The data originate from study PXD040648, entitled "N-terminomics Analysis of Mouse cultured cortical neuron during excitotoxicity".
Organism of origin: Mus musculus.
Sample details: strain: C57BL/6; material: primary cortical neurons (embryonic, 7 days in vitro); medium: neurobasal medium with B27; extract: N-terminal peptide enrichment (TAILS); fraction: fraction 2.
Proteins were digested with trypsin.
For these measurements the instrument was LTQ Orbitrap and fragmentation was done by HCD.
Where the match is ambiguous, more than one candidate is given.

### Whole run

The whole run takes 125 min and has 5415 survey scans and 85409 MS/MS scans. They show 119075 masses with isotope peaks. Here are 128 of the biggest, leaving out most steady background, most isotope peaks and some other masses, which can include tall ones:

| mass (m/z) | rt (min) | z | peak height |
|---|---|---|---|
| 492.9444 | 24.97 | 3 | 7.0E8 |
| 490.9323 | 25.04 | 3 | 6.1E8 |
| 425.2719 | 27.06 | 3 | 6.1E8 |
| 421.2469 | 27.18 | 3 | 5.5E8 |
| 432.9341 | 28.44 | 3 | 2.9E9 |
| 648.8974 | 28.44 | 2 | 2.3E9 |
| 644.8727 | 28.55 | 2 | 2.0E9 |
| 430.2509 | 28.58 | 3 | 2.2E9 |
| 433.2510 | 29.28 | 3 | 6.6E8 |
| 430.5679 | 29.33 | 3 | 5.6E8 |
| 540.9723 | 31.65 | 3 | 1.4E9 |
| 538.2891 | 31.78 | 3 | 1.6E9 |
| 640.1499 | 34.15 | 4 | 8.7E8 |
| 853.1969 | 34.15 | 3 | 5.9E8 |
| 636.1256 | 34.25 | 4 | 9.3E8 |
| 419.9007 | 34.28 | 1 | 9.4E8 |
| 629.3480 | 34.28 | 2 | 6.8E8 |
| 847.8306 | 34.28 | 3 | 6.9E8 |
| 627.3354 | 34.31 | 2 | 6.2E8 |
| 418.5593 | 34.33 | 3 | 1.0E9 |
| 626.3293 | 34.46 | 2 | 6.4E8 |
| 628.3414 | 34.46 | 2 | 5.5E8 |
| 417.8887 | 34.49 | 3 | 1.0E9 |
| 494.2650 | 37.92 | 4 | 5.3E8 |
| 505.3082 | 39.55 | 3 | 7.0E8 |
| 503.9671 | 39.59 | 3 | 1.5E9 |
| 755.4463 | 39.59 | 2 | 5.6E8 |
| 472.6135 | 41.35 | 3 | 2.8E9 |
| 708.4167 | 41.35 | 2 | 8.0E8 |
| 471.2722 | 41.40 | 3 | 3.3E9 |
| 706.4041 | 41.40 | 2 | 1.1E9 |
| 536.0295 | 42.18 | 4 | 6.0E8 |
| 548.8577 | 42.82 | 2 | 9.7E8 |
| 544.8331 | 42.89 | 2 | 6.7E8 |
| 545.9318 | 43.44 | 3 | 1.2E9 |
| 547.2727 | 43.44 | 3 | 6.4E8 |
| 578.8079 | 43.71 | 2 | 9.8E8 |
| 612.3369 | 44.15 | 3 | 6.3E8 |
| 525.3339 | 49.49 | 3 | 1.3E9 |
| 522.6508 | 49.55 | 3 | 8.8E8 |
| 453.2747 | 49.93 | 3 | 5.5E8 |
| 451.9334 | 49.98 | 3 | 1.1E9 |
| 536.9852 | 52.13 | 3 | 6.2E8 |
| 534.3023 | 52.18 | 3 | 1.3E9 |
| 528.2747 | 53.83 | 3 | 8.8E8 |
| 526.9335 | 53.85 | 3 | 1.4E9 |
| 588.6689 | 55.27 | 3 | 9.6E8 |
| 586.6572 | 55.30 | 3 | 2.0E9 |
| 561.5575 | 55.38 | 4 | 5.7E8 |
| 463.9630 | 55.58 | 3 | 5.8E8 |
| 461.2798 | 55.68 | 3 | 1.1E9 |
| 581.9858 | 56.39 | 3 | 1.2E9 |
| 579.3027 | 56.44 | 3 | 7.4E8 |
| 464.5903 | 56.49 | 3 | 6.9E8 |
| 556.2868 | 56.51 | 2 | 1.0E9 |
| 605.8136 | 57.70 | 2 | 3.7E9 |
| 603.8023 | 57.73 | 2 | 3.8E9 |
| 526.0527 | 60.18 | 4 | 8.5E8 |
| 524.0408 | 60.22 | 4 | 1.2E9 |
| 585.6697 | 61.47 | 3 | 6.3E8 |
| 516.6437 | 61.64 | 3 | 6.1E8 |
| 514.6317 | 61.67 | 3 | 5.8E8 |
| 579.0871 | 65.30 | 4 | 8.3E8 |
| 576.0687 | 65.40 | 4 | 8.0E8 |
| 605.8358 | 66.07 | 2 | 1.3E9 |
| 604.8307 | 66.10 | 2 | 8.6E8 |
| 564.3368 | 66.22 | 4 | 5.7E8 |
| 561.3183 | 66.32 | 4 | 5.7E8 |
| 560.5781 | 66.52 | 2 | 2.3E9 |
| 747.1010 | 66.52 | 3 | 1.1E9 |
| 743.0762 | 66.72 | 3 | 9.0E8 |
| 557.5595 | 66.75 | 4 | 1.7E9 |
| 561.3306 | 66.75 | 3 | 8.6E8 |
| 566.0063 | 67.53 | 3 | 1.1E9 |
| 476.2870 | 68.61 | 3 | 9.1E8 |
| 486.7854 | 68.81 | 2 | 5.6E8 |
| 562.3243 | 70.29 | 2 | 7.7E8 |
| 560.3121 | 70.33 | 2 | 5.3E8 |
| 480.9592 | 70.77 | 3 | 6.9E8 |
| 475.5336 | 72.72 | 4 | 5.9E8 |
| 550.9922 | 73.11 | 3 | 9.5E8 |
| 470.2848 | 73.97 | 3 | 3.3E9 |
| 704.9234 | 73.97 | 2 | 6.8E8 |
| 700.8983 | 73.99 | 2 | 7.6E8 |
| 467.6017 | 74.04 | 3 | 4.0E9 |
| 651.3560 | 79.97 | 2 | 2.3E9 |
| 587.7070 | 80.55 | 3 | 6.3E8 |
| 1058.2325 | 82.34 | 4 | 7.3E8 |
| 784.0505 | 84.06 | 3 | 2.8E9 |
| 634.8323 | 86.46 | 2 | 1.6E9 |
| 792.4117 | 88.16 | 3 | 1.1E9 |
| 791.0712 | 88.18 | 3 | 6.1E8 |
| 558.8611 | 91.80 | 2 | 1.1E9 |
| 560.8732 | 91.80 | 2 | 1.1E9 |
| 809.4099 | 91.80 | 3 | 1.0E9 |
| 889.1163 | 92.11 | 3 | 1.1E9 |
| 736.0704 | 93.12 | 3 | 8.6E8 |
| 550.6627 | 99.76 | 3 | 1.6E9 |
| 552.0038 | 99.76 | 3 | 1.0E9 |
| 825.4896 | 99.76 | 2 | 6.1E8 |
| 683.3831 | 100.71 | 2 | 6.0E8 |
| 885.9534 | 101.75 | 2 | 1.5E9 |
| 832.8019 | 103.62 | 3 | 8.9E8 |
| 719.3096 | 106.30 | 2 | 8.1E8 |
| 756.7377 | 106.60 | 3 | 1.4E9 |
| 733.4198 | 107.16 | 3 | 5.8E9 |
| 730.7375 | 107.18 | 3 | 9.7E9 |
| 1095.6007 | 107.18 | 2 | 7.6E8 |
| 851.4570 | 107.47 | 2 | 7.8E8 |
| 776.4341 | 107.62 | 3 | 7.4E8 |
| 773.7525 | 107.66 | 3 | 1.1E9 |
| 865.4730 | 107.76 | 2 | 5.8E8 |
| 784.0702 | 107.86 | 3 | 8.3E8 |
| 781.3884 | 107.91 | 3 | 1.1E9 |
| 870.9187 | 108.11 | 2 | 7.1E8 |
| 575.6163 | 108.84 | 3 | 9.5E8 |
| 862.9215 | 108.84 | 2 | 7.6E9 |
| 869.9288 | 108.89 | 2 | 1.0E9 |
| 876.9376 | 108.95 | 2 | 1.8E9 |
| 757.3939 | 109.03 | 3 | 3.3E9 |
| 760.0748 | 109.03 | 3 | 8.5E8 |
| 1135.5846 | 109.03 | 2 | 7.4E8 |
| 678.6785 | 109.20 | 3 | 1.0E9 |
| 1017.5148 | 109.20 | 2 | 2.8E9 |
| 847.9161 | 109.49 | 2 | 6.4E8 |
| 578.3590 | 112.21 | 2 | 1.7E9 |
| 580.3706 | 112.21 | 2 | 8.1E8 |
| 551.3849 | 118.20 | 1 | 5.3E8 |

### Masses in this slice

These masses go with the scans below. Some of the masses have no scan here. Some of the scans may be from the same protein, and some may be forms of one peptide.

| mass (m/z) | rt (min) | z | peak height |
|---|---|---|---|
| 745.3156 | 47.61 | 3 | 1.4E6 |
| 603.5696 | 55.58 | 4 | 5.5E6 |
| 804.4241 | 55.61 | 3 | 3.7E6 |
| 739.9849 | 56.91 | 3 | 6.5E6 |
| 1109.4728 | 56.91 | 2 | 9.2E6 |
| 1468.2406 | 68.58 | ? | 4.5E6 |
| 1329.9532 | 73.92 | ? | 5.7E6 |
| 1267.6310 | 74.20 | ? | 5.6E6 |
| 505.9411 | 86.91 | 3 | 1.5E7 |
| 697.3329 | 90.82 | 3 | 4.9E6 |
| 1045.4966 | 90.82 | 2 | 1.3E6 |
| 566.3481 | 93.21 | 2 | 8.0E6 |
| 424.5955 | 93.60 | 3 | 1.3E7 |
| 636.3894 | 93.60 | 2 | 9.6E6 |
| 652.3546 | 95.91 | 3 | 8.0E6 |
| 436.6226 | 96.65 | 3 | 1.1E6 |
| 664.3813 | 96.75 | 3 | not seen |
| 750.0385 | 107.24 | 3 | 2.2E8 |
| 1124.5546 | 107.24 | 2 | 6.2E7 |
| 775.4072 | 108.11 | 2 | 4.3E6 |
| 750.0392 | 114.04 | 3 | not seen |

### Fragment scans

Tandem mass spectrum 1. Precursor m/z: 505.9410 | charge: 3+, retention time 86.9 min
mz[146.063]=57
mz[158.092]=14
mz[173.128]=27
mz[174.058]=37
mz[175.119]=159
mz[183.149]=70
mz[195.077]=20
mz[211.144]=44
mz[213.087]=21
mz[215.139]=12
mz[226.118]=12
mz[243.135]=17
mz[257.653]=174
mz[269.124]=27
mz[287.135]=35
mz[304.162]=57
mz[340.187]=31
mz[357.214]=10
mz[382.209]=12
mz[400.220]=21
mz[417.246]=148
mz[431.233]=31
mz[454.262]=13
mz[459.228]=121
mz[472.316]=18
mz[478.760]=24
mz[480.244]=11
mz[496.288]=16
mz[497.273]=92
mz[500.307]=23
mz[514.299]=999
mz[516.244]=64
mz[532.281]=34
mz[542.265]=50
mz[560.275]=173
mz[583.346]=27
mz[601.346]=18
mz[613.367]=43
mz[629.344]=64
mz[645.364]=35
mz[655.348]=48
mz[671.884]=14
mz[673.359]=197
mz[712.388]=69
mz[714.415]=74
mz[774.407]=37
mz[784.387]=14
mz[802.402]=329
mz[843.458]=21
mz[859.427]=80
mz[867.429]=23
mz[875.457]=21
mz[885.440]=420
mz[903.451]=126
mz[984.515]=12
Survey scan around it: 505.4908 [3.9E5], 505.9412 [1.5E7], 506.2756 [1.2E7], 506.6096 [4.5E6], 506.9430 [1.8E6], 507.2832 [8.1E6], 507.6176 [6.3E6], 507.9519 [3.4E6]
Match: MEK[+70.0419]TLETVPLER, probability 80%
Matched peaks: 158.092 y1-NH3; 175.119 y1; 183.149 int. PL-CO; 211.144 int. PL; 215.139 int. TL; 243.135 int. LE; 257.653 y4++; 287.135 y2-NH3; 304.162 y2; 340.187 int. PLE; 400.220 y3-NH3; 417.246 y3; 431.233 a3; 459.228 b3; 496.288 y4-H2O; 497.273 y4-NH3; 514.299 y4; 532.281 a4; 542.265 b4-H2O; 560.275 b4; 613.367 y5; 645.364 a5; 655.348 b5-H2O; 673.359 b5; 714.415 y6; 774.407 a6; 784.387 b6-H2O; 802.402 b6; 843.458 y7; 875.457 a7; 885.440 b7-H2O; 903.451 b7; 984.515 b8-H2O

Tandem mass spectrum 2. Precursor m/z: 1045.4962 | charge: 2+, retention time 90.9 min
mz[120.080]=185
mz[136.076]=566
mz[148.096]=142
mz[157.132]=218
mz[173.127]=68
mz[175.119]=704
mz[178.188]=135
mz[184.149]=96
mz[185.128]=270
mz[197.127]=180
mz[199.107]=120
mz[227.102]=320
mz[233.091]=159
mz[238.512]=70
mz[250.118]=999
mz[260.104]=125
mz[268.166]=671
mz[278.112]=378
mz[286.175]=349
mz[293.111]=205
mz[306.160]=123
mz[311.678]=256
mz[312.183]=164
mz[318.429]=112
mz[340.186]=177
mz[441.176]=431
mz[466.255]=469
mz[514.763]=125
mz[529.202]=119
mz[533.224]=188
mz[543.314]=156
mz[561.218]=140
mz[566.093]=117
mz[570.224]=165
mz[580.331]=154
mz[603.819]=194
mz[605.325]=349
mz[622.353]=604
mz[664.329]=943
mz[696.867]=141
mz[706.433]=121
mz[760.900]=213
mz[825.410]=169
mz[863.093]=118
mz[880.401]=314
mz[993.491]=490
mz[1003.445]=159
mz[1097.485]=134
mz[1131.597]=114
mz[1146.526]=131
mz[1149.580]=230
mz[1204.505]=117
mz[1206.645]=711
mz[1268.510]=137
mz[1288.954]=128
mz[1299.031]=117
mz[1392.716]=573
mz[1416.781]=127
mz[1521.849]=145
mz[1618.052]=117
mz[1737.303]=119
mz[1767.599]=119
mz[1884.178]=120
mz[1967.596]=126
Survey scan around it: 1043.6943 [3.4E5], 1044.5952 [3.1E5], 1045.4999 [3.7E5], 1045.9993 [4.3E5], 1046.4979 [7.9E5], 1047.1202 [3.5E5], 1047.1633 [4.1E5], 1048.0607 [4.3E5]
Match: NYYEQWGK[+28.0313]LTDC[+57.0215]VVMR, probability 90%
Matched peaks: 136.076 imm(Y); 175.119 y1; 250.118 a2; 260.104 b2-H2O; 278.112 b2; 293.111 int. YE; 306.160 y2; 441.176 b3; 570.224 b4; 603.819 y10++; 664.329 y5; 696.867 y11++; 760.900 y12++; 825.410 y13++; 880.401 y7; 993.491 y8; 1097.485 b8; 1131.597 y9-H2O; 1206.645 y10; 1392.716 y11

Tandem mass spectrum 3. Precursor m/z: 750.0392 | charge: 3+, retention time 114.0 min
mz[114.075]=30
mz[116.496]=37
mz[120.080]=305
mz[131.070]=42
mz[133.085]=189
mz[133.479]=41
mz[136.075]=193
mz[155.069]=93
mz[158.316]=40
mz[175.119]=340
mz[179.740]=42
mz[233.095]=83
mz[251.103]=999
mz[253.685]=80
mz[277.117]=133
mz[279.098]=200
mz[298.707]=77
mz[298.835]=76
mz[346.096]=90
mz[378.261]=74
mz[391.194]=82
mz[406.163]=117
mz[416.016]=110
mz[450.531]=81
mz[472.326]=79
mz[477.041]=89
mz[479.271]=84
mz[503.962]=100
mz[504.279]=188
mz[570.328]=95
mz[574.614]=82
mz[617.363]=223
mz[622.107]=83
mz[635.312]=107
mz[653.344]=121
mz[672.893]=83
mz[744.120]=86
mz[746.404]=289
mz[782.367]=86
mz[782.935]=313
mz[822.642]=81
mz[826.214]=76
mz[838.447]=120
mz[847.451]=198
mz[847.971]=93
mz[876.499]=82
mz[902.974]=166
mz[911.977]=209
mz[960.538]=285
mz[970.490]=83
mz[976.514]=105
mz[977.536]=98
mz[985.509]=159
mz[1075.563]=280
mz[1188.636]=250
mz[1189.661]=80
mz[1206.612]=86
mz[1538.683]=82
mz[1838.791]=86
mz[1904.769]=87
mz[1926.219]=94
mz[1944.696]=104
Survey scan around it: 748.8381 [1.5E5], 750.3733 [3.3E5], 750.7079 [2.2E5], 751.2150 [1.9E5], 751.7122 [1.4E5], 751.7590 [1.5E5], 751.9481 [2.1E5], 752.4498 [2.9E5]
Match: DYFEEYGK[+28.0313]IDTIEIITDR, probability 90%
Matched peaks: 120.080 imm(F); 136.075 imm(Y); 175.119 y1; 251.103 a2; 277.117 int. FE; 279.098 b2; 391.194 y3; 406.163 int. FEE; 504.279 y4; 617.363 y5; 672.893 y11++; 746.404 y6; 782.935 y13++; 838.447 y14-H2O++; 847.451 y14++; 902.974 y15-H2O++; 911.977 y15++; 960.538 y8; 976.514 y16-H2O++; 985.509 y16++; 1075.563 y9

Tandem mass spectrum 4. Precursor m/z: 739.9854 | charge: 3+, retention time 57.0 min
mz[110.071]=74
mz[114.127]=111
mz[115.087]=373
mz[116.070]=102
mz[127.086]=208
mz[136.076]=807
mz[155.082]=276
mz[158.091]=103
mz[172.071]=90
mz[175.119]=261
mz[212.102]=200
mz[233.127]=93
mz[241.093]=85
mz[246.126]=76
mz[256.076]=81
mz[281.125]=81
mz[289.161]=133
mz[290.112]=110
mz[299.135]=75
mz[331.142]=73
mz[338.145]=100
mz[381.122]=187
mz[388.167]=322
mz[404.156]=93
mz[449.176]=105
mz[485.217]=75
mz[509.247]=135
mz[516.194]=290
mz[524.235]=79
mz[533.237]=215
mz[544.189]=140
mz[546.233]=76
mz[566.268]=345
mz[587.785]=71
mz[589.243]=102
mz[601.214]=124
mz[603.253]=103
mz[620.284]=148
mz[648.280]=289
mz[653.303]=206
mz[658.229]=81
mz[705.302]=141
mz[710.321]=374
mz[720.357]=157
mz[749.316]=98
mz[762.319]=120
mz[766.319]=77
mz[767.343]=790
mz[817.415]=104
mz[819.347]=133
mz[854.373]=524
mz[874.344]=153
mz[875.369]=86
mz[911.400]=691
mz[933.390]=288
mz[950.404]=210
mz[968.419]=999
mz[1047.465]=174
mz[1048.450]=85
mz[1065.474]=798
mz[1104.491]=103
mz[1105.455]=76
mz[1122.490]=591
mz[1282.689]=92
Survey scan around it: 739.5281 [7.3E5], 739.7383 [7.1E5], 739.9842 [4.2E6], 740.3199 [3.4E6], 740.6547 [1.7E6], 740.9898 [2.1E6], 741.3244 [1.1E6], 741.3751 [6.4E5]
Match: [+28.0313]-NMGGPYGGGNYGPGGSGGSGGYGGR, probability 90%
Matched peaks: 115.087 a1; 127.086 int. GP-CO; 136.076 imm(Y); 155.082 int. GP; 158.091 y1-NH3; 172.071 int. GN; 175.119 y1; 212.102 int. GGP; 246.126 a2; 289.161 y3; 299.135 int. PGGS; 331.142 b3; 388.167 b4; 485.217 b5; 509.247 y5; 524.235 y13-H2O++; 533.237 y13++; 546.233 int. PYGGGN; 566.268 y6; 620.284 a6; 648.280 b6; 653.303 y7; 705.302 b7; 710.321 y8; 762.319 b8; 767.343 y9; 819.347 b9; 854.373 y10; 911.400 y11; 933.390 b10; 950.404 y12-H2O; 968.419 y12; 1047.465 y13-H2O; 1048.450 y13-NH3; 1065.474 y13; 1104.491 y14-H2O; 1105.455 y14-NH3; 1122.490 y14

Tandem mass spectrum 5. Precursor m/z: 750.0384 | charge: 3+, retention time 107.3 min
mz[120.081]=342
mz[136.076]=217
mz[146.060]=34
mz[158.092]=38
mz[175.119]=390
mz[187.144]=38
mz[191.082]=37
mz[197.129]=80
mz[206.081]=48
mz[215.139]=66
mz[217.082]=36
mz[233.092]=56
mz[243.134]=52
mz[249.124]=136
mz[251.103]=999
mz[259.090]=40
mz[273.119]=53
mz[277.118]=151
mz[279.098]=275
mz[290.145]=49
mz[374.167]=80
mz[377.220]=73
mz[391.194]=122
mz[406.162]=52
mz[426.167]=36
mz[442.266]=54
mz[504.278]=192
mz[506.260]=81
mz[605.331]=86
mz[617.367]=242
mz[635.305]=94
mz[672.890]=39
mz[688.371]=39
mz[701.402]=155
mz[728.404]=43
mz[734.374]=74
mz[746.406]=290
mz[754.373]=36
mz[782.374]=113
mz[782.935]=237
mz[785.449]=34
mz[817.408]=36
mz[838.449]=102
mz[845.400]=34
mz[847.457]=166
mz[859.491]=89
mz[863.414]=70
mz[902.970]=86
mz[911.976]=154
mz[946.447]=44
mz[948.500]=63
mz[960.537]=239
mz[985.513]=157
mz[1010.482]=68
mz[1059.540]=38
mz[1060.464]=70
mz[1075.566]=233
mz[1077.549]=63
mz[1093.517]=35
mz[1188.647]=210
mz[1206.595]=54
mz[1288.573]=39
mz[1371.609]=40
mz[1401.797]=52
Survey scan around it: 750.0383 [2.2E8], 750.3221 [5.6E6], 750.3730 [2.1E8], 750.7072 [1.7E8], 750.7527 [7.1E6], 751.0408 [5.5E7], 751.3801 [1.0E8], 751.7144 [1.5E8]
The same precursor as scan 3, but 7 min earlier. Shared peaks include that scan's y6, y8, y9, y11++, y13++, y14++, y15++ and y16++.
Match: DYFEEYGK[+28.0313]IDTIEIITDR, probability 90%
Matched peaks: 120.081 imm(F); 136.076 imm(Y); 158.092 y1-NH3; 175.119 y1; 187.144 int. TI-CO; 197.129 int. TI-H2O; 215.139 int. TI; 217.082 int. DT; 243.134 int. IE; 249.124 int. FE-CO; 251.103 a2; 273.119 y2-NH3; 277.118 int. FE; 279.098 b2; 290.145 y2; 374.167 y3-NH3; 377.220 int. YGK[+28.0313]; 391.194 y3; 406.162 int. FEE; 426.167 b3; 442.266 int. GK[+28.0313]ID; 504.278 y4; 506.260 int. EYGK[+28.0313]; 617.367 y5; 672.890 y11++; 701.402 y12++; 746.406 y6; 782.935 y13++; 838.449 y14-H2O++; 847.457 y14++; 859.491 y7; 902.970 y15-H2O++; 911.976 y15++; 960.537 y8; 985.513 y16++; 1060.464 b8; 1075.566 y9; 1188.647 y10; 1288.573 b10; 1371.609 b11-H2O; 1401.797 y12

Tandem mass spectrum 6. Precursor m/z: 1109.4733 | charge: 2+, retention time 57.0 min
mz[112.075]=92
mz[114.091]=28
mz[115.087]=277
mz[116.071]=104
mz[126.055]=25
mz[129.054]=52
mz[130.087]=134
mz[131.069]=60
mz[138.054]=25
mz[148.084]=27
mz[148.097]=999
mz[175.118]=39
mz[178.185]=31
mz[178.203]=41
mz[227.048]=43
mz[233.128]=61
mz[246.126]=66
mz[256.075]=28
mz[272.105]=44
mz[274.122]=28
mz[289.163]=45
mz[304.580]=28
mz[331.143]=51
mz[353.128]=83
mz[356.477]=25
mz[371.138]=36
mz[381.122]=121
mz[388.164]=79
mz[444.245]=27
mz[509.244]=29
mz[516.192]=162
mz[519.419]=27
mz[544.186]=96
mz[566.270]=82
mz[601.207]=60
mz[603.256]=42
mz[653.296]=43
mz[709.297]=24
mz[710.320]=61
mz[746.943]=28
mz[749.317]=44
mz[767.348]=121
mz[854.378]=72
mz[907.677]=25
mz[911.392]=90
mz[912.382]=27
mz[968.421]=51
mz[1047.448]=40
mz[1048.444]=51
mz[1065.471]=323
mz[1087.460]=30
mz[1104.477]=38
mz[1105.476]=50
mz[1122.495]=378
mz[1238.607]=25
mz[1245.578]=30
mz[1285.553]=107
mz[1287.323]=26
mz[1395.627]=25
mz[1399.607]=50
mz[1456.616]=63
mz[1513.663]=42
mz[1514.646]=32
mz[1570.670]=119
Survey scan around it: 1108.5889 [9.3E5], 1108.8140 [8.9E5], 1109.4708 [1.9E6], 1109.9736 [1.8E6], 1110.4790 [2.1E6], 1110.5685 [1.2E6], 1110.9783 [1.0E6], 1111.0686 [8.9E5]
Same neutral mass as scan 4, at another charge and at about the same time. Recurring here: scan 4's y7, y8, y9, y10, y11, y12, y13 and y14.
Match: [+28.0313]-NMGGPYGGGNYGPGGSGGSGGYGGR, probability 90%
Matched peaks: 115.087 a1; 175.118 y1; 246.126 a2; 274.122 b2; 289.163 y3; 331.143 b3; 371.138 b4-NH3; 388.164 b4; 509.244 y5; 566.270 y6; 653.296 y7; 710.320 y8; 767.348 y9; 854.378 y10; 911.392 y11; 968.421 y12; 1047.448 y13-H2O; 1048.444 y13-NH3; 1065.471 y13; 1104.477 y14-H2O; 1105.476 y14-NH3; 1122.495 y14; 1285.553 y15; 1399.607 y16; 1456.616 y17; 1513.663 y18; 1570.670 y19

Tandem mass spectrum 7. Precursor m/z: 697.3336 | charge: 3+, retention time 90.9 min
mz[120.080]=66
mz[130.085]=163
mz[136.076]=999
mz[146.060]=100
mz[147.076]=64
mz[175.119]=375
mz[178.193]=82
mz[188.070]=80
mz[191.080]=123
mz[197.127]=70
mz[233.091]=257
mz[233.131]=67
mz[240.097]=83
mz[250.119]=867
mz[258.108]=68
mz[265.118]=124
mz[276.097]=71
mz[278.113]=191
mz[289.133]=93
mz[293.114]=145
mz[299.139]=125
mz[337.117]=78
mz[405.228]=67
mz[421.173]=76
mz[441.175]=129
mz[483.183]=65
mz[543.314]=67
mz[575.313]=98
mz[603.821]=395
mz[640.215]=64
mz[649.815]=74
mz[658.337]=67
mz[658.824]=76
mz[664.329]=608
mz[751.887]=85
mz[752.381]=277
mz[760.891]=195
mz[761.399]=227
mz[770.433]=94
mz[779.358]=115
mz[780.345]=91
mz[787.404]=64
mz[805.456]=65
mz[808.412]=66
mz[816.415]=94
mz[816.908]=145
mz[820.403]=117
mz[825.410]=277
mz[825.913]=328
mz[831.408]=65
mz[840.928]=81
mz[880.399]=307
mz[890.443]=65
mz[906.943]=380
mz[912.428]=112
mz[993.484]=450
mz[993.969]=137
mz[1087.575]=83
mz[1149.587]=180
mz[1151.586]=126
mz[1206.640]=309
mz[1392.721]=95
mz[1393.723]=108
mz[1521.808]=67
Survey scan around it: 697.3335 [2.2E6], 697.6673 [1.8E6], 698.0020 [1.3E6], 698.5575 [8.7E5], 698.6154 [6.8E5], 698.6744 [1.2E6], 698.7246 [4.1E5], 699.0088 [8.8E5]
The same neutral mass as scan 2, in a different charge state and at about the same time. Recurring here: that scan's y5, y7, y8, y10, y10++, y11, y12++ and y13++.
Match: NYYEQWGK[+28.0313]LTDC[+57.0215]VVMR, probability 90%
Matched peaks: 136.076 imm(Y); 175.119 y1; 240.097 int. EQ-H2O; 250.119 a2; 258.108 int. EQ; 265.118 int. YE-CO; 278.113 b2; 289.133 y2-NH3; 293.114 int. YE; 405.228 y3; 421.173 int. YEQ; 441.175 b3; 575.313 y9++; 603.821 y10++; 664.329 y5; 751.887 y12-H2O++; 752.381 y12-NH3++; 760.891 y12++; 761.399 y12++ isotope; 779.358 y6; 816.415 y13-H2O++; 816.908 y13-NH3++; 825.410 y13++; 825.913 y13++ isotope; 880.399 y7; 906.943 y14++; 993.484 y8; 1206.640 y10; 1392.721 y11; 1393.723 y11 isotope

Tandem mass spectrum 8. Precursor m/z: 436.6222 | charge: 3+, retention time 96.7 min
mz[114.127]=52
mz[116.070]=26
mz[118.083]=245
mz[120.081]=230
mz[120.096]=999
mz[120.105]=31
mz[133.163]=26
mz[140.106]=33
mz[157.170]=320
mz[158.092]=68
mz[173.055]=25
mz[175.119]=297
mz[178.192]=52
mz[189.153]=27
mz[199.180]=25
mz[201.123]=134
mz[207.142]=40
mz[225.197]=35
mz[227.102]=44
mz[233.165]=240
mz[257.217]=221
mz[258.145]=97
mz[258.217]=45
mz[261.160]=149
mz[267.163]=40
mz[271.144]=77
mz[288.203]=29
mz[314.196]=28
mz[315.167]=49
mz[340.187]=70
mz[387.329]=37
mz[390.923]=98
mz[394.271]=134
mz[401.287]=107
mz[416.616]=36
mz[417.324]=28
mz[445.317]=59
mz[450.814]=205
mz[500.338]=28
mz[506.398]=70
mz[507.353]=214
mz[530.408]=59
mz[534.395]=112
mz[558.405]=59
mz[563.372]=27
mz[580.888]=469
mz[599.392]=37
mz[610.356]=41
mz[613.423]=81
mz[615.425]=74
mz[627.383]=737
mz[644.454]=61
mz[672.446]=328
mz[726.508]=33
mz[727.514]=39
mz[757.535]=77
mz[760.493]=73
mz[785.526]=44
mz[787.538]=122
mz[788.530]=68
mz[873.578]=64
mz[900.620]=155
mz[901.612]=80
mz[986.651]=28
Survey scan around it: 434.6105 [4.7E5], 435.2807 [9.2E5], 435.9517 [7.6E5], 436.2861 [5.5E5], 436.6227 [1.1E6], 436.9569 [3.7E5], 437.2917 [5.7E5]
Match: [+32.0564]-DFLLK[+32.0564]PELLR, probability 90%
Matched peaks: 120.081 imm(F); 120.096 a1; 158.092 y1-NH3; 175.119 y1; 227.102 int. PE; 233.165 int. FL-CO; 261.160 int. FL; 267.163 a2; 288.203 y2; 314.196 y5++; 340.187 int. PEL; 387.329 int. LLK[+32.0564]; 394.271 y6++; 401.287 y3; 450.814 y7++; 500.338 int. LK[+32.0564]PE; 507.353 y8++; 534.395 int. FLLK[+32.0564]; 580.888 y9++; 610.356 y5-NH3; 627.383 y5; 787.538 y6; 900.620 y7

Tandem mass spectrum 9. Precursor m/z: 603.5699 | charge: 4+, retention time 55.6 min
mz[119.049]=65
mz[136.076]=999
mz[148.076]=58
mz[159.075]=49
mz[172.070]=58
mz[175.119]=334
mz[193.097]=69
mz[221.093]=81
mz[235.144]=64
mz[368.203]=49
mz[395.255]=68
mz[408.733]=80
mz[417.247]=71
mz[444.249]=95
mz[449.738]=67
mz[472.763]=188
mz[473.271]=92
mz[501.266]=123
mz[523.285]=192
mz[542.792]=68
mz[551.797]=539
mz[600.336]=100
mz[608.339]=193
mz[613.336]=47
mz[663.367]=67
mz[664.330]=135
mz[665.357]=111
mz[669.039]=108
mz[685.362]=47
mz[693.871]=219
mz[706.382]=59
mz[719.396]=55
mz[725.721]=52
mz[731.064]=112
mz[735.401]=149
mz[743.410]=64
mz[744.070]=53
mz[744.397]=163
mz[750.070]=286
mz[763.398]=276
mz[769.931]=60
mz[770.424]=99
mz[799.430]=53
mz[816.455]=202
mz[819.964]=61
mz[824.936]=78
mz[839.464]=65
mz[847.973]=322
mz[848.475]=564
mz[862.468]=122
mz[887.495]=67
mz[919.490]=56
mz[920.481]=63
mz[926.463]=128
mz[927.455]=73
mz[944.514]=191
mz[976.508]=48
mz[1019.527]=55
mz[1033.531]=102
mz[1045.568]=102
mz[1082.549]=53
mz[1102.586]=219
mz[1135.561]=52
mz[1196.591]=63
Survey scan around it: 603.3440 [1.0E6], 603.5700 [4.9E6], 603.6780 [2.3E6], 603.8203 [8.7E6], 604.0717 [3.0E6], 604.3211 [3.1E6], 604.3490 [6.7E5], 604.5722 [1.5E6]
Match: YGGETK[+28.0313]VYVGNLGTGAGK[+28.0313]GELER, probability 85%
Matched peaks: 136.076 imm(Y); 159.075 int. GT; 172.070 int. GN; 175.119 y1; 193.097 a2; 221.093 b2; 368.203 y11+++; 408.733 y7++; 417.247 y3; 444.249 y8++; 472.763 y9++; 523.285 y10++; 542.792 y11-H2O++; 551.797 y11++; 608.339 y12++; 664.330 b6; 665.357 y13++; 669.039 y19+++; 685.362 y14-NH3++; 693.871 y14++; 731.064 y21+++; 735.401 a7; 743.410 y15++; 750.070 y22+++; 763.398 b7; 799.430 y7-NH3; 816.455 y7; 824.936 y16++; 887.495 y8; 926.463 b8; 944.514 y9; 1045.568 y10; 1082.549 b10; 1102.586 y11; 1196.591 b11

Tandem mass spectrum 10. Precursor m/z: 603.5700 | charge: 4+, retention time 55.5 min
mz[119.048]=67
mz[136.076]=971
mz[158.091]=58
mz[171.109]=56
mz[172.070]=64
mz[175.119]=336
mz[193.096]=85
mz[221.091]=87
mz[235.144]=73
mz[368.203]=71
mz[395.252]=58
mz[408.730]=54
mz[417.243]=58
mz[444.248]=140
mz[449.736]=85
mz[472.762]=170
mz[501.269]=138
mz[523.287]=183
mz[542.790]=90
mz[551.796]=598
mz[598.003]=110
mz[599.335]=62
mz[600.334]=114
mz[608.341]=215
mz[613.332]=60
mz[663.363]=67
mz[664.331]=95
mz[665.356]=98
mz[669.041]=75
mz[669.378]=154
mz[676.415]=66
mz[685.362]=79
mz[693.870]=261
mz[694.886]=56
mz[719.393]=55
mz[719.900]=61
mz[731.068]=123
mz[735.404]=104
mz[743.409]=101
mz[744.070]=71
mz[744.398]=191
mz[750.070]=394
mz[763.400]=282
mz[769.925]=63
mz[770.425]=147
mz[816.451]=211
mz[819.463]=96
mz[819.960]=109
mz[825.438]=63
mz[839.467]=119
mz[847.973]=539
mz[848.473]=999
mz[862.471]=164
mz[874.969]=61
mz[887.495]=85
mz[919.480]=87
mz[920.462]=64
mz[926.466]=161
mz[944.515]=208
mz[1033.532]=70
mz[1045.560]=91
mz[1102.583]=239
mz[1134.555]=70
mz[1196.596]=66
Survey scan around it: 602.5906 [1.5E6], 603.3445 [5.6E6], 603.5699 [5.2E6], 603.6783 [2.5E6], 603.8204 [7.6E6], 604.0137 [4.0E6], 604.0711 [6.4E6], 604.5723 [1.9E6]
The same neutral mass and time as scan 9, whose y11+++, y12++, y13++, y14++, y15++, y19+++, y21+++ and y22+++ are here too. So this is probably the same peptide, though this scan can't settle it alone.
Match: unidentified

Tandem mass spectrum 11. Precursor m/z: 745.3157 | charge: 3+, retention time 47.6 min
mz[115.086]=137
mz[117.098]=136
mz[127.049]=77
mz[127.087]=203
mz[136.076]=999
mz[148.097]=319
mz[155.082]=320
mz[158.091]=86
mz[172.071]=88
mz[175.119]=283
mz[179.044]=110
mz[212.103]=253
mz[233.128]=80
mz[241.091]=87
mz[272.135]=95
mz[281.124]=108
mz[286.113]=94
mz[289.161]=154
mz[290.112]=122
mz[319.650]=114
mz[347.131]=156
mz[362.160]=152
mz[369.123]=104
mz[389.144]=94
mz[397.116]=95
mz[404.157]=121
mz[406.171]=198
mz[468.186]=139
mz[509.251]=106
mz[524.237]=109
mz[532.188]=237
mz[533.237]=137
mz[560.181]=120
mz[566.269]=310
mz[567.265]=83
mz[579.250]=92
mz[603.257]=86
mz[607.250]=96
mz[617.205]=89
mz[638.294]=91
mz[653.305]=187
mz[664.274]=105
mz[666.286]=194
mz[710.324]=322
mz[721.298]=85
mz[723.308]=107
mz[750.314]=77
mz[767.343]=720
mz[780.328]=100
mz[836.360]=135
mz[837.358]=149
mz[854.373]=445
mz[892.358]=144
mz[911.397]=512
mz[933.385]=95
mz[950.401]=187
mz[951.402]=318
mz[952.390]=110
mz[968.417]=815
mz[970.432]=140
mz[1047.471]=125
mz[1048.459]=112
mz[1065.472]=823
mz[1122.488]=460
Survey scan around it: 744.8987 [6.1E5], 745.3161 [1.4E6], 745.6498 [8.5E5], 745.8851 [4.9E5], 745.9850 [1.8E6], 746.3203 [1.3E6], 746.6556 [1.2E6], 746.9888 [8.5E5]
Relative to scan 4, this peptide measures about 15.99 Da heavier. Shared peaks include scan 4's y8, y9, y10, y11, y12, y13, y13++ and y14. Shifted by that mass: scan 4's b4 to 404.157, b6 to 664.274, b7 to 721.298.
Match: [+28.0313]-NM[+15.9949]GGPYGGGNYGPGGSGGSGGYGGR, probability 90%
Matched peaks: 115.086 a1; 127.087 int. GP-CO; 136.076 imm(Y); 155.082 int. GP; 158.091 y1-NH3; 172.071 int. GN; 175.119 y1; 212.103 int. GGP; 272.135 y3-NH3; 286.113 int. GGGN; 289.161 y3; 404.157 b4; 509.251 y5; 524.237 y13-H2O++; 533.237 y13++; 566.269 y6; 653.305 y7; 664.274 b6; 710.324 y8; 721.298 b7; 750.314 y9-NH3; 767.343 y9; 836.360 y10-H2O; 837.358 y10-NH3; 854.373 y10; 911.397 y11; 950.401 y12-H2O; 951.402 y12-NH3; 968.417 y12; 1047.471 y13-H2O; 1065.472 y13; 1122.488 y14

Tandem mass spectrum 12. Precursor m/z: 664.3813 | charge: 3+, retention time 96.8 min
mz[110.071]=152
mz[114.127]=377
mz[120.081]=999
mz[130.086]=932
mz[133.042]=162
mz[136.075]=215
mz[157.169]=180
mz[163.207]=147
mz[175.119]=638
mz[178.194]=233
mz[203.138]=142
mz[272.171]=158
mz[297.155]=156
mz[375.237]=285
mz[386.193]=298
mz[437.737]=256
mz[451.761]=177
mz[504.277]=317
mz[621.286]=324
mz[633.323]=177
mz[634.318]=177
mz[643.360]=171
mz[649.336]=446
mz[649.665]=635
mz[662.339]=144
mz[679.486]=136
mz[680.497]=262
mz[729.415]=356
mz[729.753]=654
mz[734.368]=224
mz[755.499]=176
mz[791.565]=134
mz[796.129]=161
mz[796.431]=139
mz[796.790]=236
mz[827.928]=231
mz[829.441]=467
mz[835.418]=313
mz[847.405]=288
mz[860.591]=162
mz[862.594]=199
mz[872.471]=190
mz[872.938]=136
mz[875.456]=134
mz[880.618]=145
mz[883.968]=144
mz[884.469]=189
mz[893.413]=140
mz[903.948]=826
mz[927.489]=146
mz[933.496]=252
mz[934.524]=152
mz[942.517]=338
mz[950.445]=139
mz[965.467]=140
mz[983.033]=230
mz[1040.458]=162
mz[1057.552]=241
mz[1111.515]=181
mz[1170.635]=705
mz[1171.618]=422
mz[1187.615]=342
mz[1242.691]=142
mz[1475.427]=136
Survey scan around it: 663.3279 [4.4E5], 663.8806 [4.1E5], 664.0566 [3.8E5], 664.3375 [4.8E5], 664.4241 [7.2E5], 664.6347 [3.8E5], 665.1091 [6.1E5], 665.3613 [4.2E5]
Match: [+32.0564]-K[+32.0564]LFIGGLSFETTEESLR, probability 90%
Matched peaks: 120.081 imm(F); 175.119 y1; 375.237 y3; 504.277 y4; 633.323 y5; 680.497 b6; 734.368 y6; 835.418 y7; 862.594 b8-H2O; 880.618 b8; 1111.515 y9

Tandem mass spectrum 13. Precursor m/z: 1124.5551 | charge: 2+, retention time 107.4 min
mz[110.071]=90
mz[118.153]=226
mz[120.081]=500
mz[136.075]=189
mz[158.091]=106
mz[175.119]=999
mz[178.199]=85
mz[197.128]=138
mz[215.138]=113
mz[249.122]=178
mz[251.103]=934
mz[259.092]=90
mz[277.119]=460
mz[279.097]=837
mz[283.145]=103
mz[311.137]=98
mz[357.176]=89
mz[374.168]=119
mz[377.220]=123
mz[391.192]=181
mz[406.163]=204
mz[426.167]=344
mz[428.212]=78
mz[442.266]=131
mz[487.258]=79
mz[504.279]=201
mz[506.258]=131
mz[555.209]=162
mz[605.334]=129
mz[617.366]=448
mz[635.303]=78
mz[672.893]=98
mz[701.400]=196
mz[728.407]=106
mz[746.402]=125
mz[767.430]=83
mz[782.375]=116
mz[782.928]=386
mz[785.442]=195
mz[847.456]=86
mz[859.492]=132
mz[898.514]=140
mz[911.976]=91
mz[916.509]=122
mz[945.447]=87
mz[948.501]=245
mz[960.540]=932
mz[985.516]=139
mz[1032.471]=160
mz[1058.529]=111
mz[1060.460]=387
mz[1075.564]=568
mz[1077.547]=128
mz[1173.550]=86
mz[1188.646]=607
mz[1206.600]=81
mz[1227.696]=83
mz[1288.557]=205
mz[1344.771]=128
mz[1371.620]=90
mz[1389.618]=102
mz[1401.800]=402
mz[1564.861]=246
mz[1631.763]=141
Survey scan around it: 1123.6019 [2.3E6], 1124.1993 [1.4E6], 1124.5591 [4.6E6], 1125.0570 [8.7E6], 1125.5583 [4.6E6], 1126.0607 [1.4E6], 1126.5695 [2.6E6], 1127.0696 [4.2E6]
Same neutral mass as scan 3, in a different charge state, but 7 min earlier. The peaks in common include scan 3's y6, y8, y9, y11++, y13++, y14++, y15++ and y16++.
Match: DYFEEYGK[+28.0313]IDTIEIITDR, probability 90%
Matched peaks: 120.081 imm(F); 136.075 imm(Y); 158.091 y1-NH3; 175.119 y1; 197.128 int. TI-H2O; 215.138 int. TI; 249.122 int. FE-CO; 251.103 a2; 259.092 int. EE; 277.119 int. FE; 279.097 b2; 283.145 int. YF-CO; 311.137 int. YF; 374.168 y3-NH3; 377.220 int. YGK[+28.0313]; 391.192 y3; 406.163 int. FEE; 426.167 b3; 442.266 int. GK[+28.0313]ID; 487.258 y4-NH3; 504.279 y4; 506.258 int. EYGK[+28.0313]; 555.209 b4; 617.366 y5; 672.893 y11++; 701.400 y12++; 728.407 y6-H2O; 746.402 y6; 782.928 y13++; 847.456 y14++; 859.492 y7; 911.976 y15++; 960.540 y8; 985.516 y16++; 1032.471 a8; 1058.529 y9-NH3; 1060.460 b8; 1075.564 y9; 1173.550 b9; 1188.646 y10; 1288.557 b10; 1344.771 y11; 1371.620 b11-H2O; 1389.618 b11; 1401.800 y12; 1564.861 y13; 1631.763 b13

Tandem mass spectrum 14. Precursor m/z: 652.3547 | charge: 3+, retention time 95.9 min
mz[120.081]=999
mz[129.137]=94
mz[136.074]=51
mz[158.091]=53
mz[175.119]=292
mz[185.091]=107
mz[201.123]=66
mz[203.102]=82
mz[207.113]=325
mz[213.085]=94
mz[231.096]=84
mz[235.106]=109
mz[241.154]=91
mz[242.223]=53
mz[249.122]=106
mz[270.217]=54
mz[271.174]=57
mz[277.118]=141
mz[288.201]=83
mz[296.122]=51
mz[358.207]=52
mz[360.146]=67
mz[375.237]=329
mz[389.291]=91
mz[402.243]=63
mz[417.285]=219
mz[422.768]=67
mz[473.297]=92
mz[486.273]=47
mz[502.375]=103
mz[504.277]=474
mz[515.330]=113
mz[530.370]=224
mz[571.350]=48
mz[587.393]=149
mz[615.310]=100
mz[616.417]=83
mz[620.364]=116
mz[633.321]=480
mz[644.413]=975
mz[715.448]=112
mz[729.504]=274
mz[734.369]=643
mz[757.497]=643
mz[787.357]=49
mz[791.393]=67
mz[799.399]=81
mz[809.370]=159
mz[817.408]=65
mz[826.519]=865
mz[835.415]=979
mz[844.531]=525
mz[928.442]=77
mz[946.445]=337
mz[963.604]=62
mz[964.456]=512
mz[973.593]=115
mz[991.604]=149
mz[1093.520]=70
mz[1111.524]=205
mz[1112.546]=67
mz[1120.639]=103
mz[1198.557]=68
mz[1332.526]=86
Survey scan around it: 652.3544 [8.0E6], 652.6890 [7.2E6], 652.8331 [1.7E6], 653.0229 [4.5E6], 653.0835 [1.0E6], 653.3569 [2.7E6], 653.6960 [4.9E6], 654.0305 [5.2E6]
Relative to scan 12, this peptide measures about 36.08 Da lighter. Recurring here: scan 12's y1, y3, y4, y5, y6, y7 and y9. Shifted by that mass: scan 12's b6 to 644.413, b8 to 844.531.
Match: K[+28.0313]LFIGGLSFETTEESLR, probability 90%
Matched peaks: 120.081 imm(F); 129.137 a1; 158.091 y1-NH3; 175.119 y1; 185.091 int. TT-H2O; 201.123 int. LS; 203.102 int. TT; 207.113 int. SF-CO; 213.085 int. ET-H2O; 231.096 int. ET; 235.106 int. SF; 242.223 a2; 249.122 int. FE-CO; 270.217 b2; 271.174 y2-NH3; 277.118 int. FE; 288.201 y2; 358.207 y3-NH3; 375.237 y3; 389.291 a3; 417.285 b3; 422.768 b8++; 502.375 a4; 504.277 y4; 530.370 b4; 587.393 b5; 615.310 y5-H2O; 616.417 a6; 633.321 y5; 644.413 b6; 729.504 a7; 734.369 y6; 757.497 b7; 817.408 y7-H2O; 826.519 b8-H2O; 835.415 y7; 844.531 b8; 946.445 y8-H2O; 963.604 a9; 964.456 y8; 973.593 b9-H2O; 991.604 b9; 1093.520 y9-H2O; 1111.524 y9; 1120.639 b10; 1198.557 y10

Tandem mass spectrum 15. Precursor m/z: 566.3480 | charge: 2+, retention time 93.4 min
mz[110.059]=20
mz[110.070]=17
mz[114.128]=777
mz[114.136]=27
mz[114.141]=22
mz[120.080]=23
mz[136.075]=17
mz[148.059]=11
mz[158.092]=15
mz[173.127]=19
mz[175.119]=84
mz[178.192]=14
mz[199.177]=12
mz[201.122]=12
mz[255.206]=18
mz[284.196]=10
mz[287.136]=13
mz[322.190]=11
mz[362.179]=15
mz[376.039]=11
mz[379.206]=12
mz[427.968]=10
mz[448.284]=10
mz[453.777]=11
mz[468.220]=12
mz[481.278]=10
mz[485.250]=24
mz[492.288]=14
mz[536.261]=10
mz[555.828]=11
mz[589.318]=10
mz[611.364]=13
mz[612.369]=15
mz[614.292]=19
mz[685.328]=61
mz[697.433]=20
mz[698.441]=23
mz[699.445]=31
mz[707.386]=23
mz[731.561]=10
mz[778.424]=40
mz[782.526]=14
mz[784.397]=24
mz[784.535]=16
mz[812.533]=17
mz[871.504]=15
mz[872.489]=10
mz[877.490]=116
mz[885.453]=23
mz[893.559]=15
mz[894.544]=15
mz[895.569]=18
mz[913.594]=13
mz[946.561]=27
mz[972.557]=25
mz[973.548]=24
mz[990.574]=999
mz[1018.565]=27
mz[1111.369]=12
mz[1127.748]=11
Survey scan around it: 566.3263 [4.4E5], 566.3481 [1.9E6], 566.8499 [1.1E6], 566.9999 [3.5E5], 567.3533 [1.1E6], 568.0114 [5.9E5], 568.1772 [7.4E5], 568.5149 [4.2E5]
Match: [+28.0313]-ILVATNLFGR, probability 90%
Matched peaks: 114.128 a1; 120.080 imm(F); 158.092 y1-NH3; 175.119 y1; 255.206 b2; 284.196 int. LVA; 287.136 int. ATN; 362.179 y3-NH3; 379.206 y3; 492.288 y4; 589.318 y5-NH3; 707.386 y6; 778.424 y7; 877.490 y8; 972.557 y9-H2O; 973.548 y9-NH3; 990.574 y9

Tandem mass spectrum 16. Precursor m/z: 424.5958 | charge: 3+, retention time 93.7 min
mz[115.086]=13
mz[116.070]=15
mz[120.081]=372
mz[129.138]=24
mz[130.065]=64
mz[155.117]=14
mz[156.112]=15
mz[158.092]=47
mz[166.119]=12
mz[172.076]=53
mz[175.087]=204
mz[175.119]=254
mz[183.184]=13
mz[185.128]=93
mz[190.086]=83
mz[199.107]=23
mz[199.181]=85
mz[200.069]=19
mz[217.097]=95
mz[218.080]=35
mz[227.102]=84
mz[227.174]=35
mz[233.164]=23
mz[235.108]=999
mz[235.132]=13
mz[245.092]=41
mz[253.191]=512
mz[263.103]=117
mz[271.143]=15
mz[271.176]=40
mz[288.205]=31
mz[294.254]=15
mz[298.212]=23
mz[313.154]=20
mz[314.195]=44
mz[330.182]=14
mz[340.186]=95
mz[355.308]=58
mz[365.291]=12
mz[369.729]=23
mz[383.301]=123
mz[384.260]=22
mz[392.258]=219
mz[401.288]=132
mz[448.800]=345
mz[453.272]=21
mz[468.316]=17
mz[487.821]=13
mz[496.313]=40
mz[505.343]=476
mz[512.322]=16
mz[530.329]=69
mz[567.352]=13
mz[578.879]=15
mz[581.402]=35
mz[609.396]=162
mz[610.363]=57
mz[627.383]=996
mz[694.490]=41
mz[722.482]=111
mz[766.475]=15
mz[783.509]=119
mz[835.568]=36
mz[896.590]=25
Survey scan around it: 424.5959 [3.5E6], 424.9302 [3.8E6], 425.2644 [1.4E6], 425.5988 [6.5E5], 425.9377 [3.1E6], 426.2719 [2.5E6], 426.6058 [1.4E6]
Relative to scan 8, this peptide measures about 36.08 Da lighter. Shared peaks include scan 8's y1, y2, y3, y5 and y5++.
Match: DFLLK[+28.0313]PELLR, probability 90%
Matched peaks: 120.081 imm(F); 158.092 y1-NH3; 175.119 y1; 199.107 int. PE-CO; 199.181 int. LL-CO; 227.102 int. PE; 227.174 int. LL; 235.108 a2; 245.092 b2-H2O; 263.103 b2; 271.176 y2-NH3; 288.205 y2; 314.195 y5++; 340.186 int. PEL; 383.301 int. LLK[+28.0313]; 384.260 y3-NH3; 392.258 y6++; 401.288 y3; 448.800 y7++; 453.272 int. PELL; 496.313 int. LK[+28.0313]PE; 505.343 y8++; 512.322 y4-H2O; 530.329 y4; 578.879 y9++; 627.383 y5; 783.509 y6; 896.590 y7

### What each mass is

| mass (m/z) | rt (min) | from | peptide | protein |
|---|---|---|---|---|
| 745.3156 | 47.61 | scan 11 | [+28.0313]-NM[+15.9949]GGPYGGGNYGPGGSGGSGGYGGR | Hnrnpa2b1 |
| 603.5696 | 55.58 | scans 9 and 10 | YGGETK[+28.0313]VYVGNLGTGAGK[+28.0313]GELER | a variant or close relative of Srsf7 |
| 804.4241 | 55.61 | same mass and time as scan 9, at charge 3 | YGGETK[+28.0313]VYVGNLGTGAGK[+28.0313]GELER | a variant or close relative of Srsf7 |
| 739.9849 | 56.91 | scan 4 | [+28.0313]-NMGGPYGGGNYGPGGSGGSGGYGGR | Hnrnpa2b1 |
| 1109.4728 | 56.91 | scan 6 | [+28.0313]-NMGGPYGGGNYGPGGSGGSGGYGGR | Hnrnpa2b1 |
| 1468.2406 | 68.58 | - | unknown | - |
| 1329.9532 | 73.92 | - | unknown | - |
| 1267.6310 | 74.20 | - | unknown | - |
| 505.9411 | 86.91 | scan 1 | MEK[+70.0419]TLETVPLER (uncertain) | Hnrnpa2b1, if the peptide is right |
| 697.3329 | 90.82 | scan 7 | NYYEQWGK[+28.0313]LTDC[+57.0215]VVMR | Hnrnpa2b1 |
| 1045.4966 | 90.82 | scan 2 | NYYEQWGK[+28.0313]LTDC[+57.0215]VVMR | Hnrnpa2b1 |
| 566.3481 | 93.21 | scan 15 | [+28.0313]-ILVATNLFGR | Ddx39a (or a close relative) |
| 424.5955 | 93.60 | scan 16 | DFLLK[+28.0313]PELLR | Ddx39a (or a close relative) |
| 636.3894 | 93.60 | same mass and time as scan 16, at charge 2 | DFLLK[+28.0313]PELLR | Ddx39a (or a close relative) |
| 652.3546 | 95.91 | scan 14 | K[+28.0313]LFIGGLSFETTEESLR | Hnrnpa2b1 |
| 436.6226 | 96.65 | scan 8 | [+32.0564]-DFLLK[+32.0564]PELLR | Ddx39a (or a close relative) |
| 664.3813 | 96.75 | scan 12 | [+32.0564]-K[+32.0564]LFIGGLSFETTEESLR | Hnrnpa2b1 |
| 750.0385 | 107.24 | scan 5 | DYFEEYGK[+28.0313]IDTIEIITDR | Hnrnpa2b1 |
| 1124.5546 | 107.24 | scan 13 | DYFEEYGK[+28.0313]IDTIEIITDR | Hnrnpa2b1 |
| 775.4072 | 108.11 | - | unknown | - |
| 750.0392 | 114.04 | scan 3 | DYFEEYGK[+28.0313]IDTIEIITDR | Hnrnpa2b1 |

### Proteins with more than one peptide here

- Scans 2, 3, 4, 5, 6, 7, 11, 12, 13 and 14: 4 peptides of Heterogeneous nuclear ribonucleoproteins A2/B1 (Hnrnpa2b1, O88569). These scans cover residues 22-54, 130-147 and 326-350 of its 353 residues. Scan 1 may belong here too.
- Scans 8, 15 and 16: 2 peptides of ATP-dependent RNA helicase DDX39A (Ddx39a, Q8VDW0). These scans cover residues 48-57 and 339-348 of its 427 residues. Each could also come from a close relative.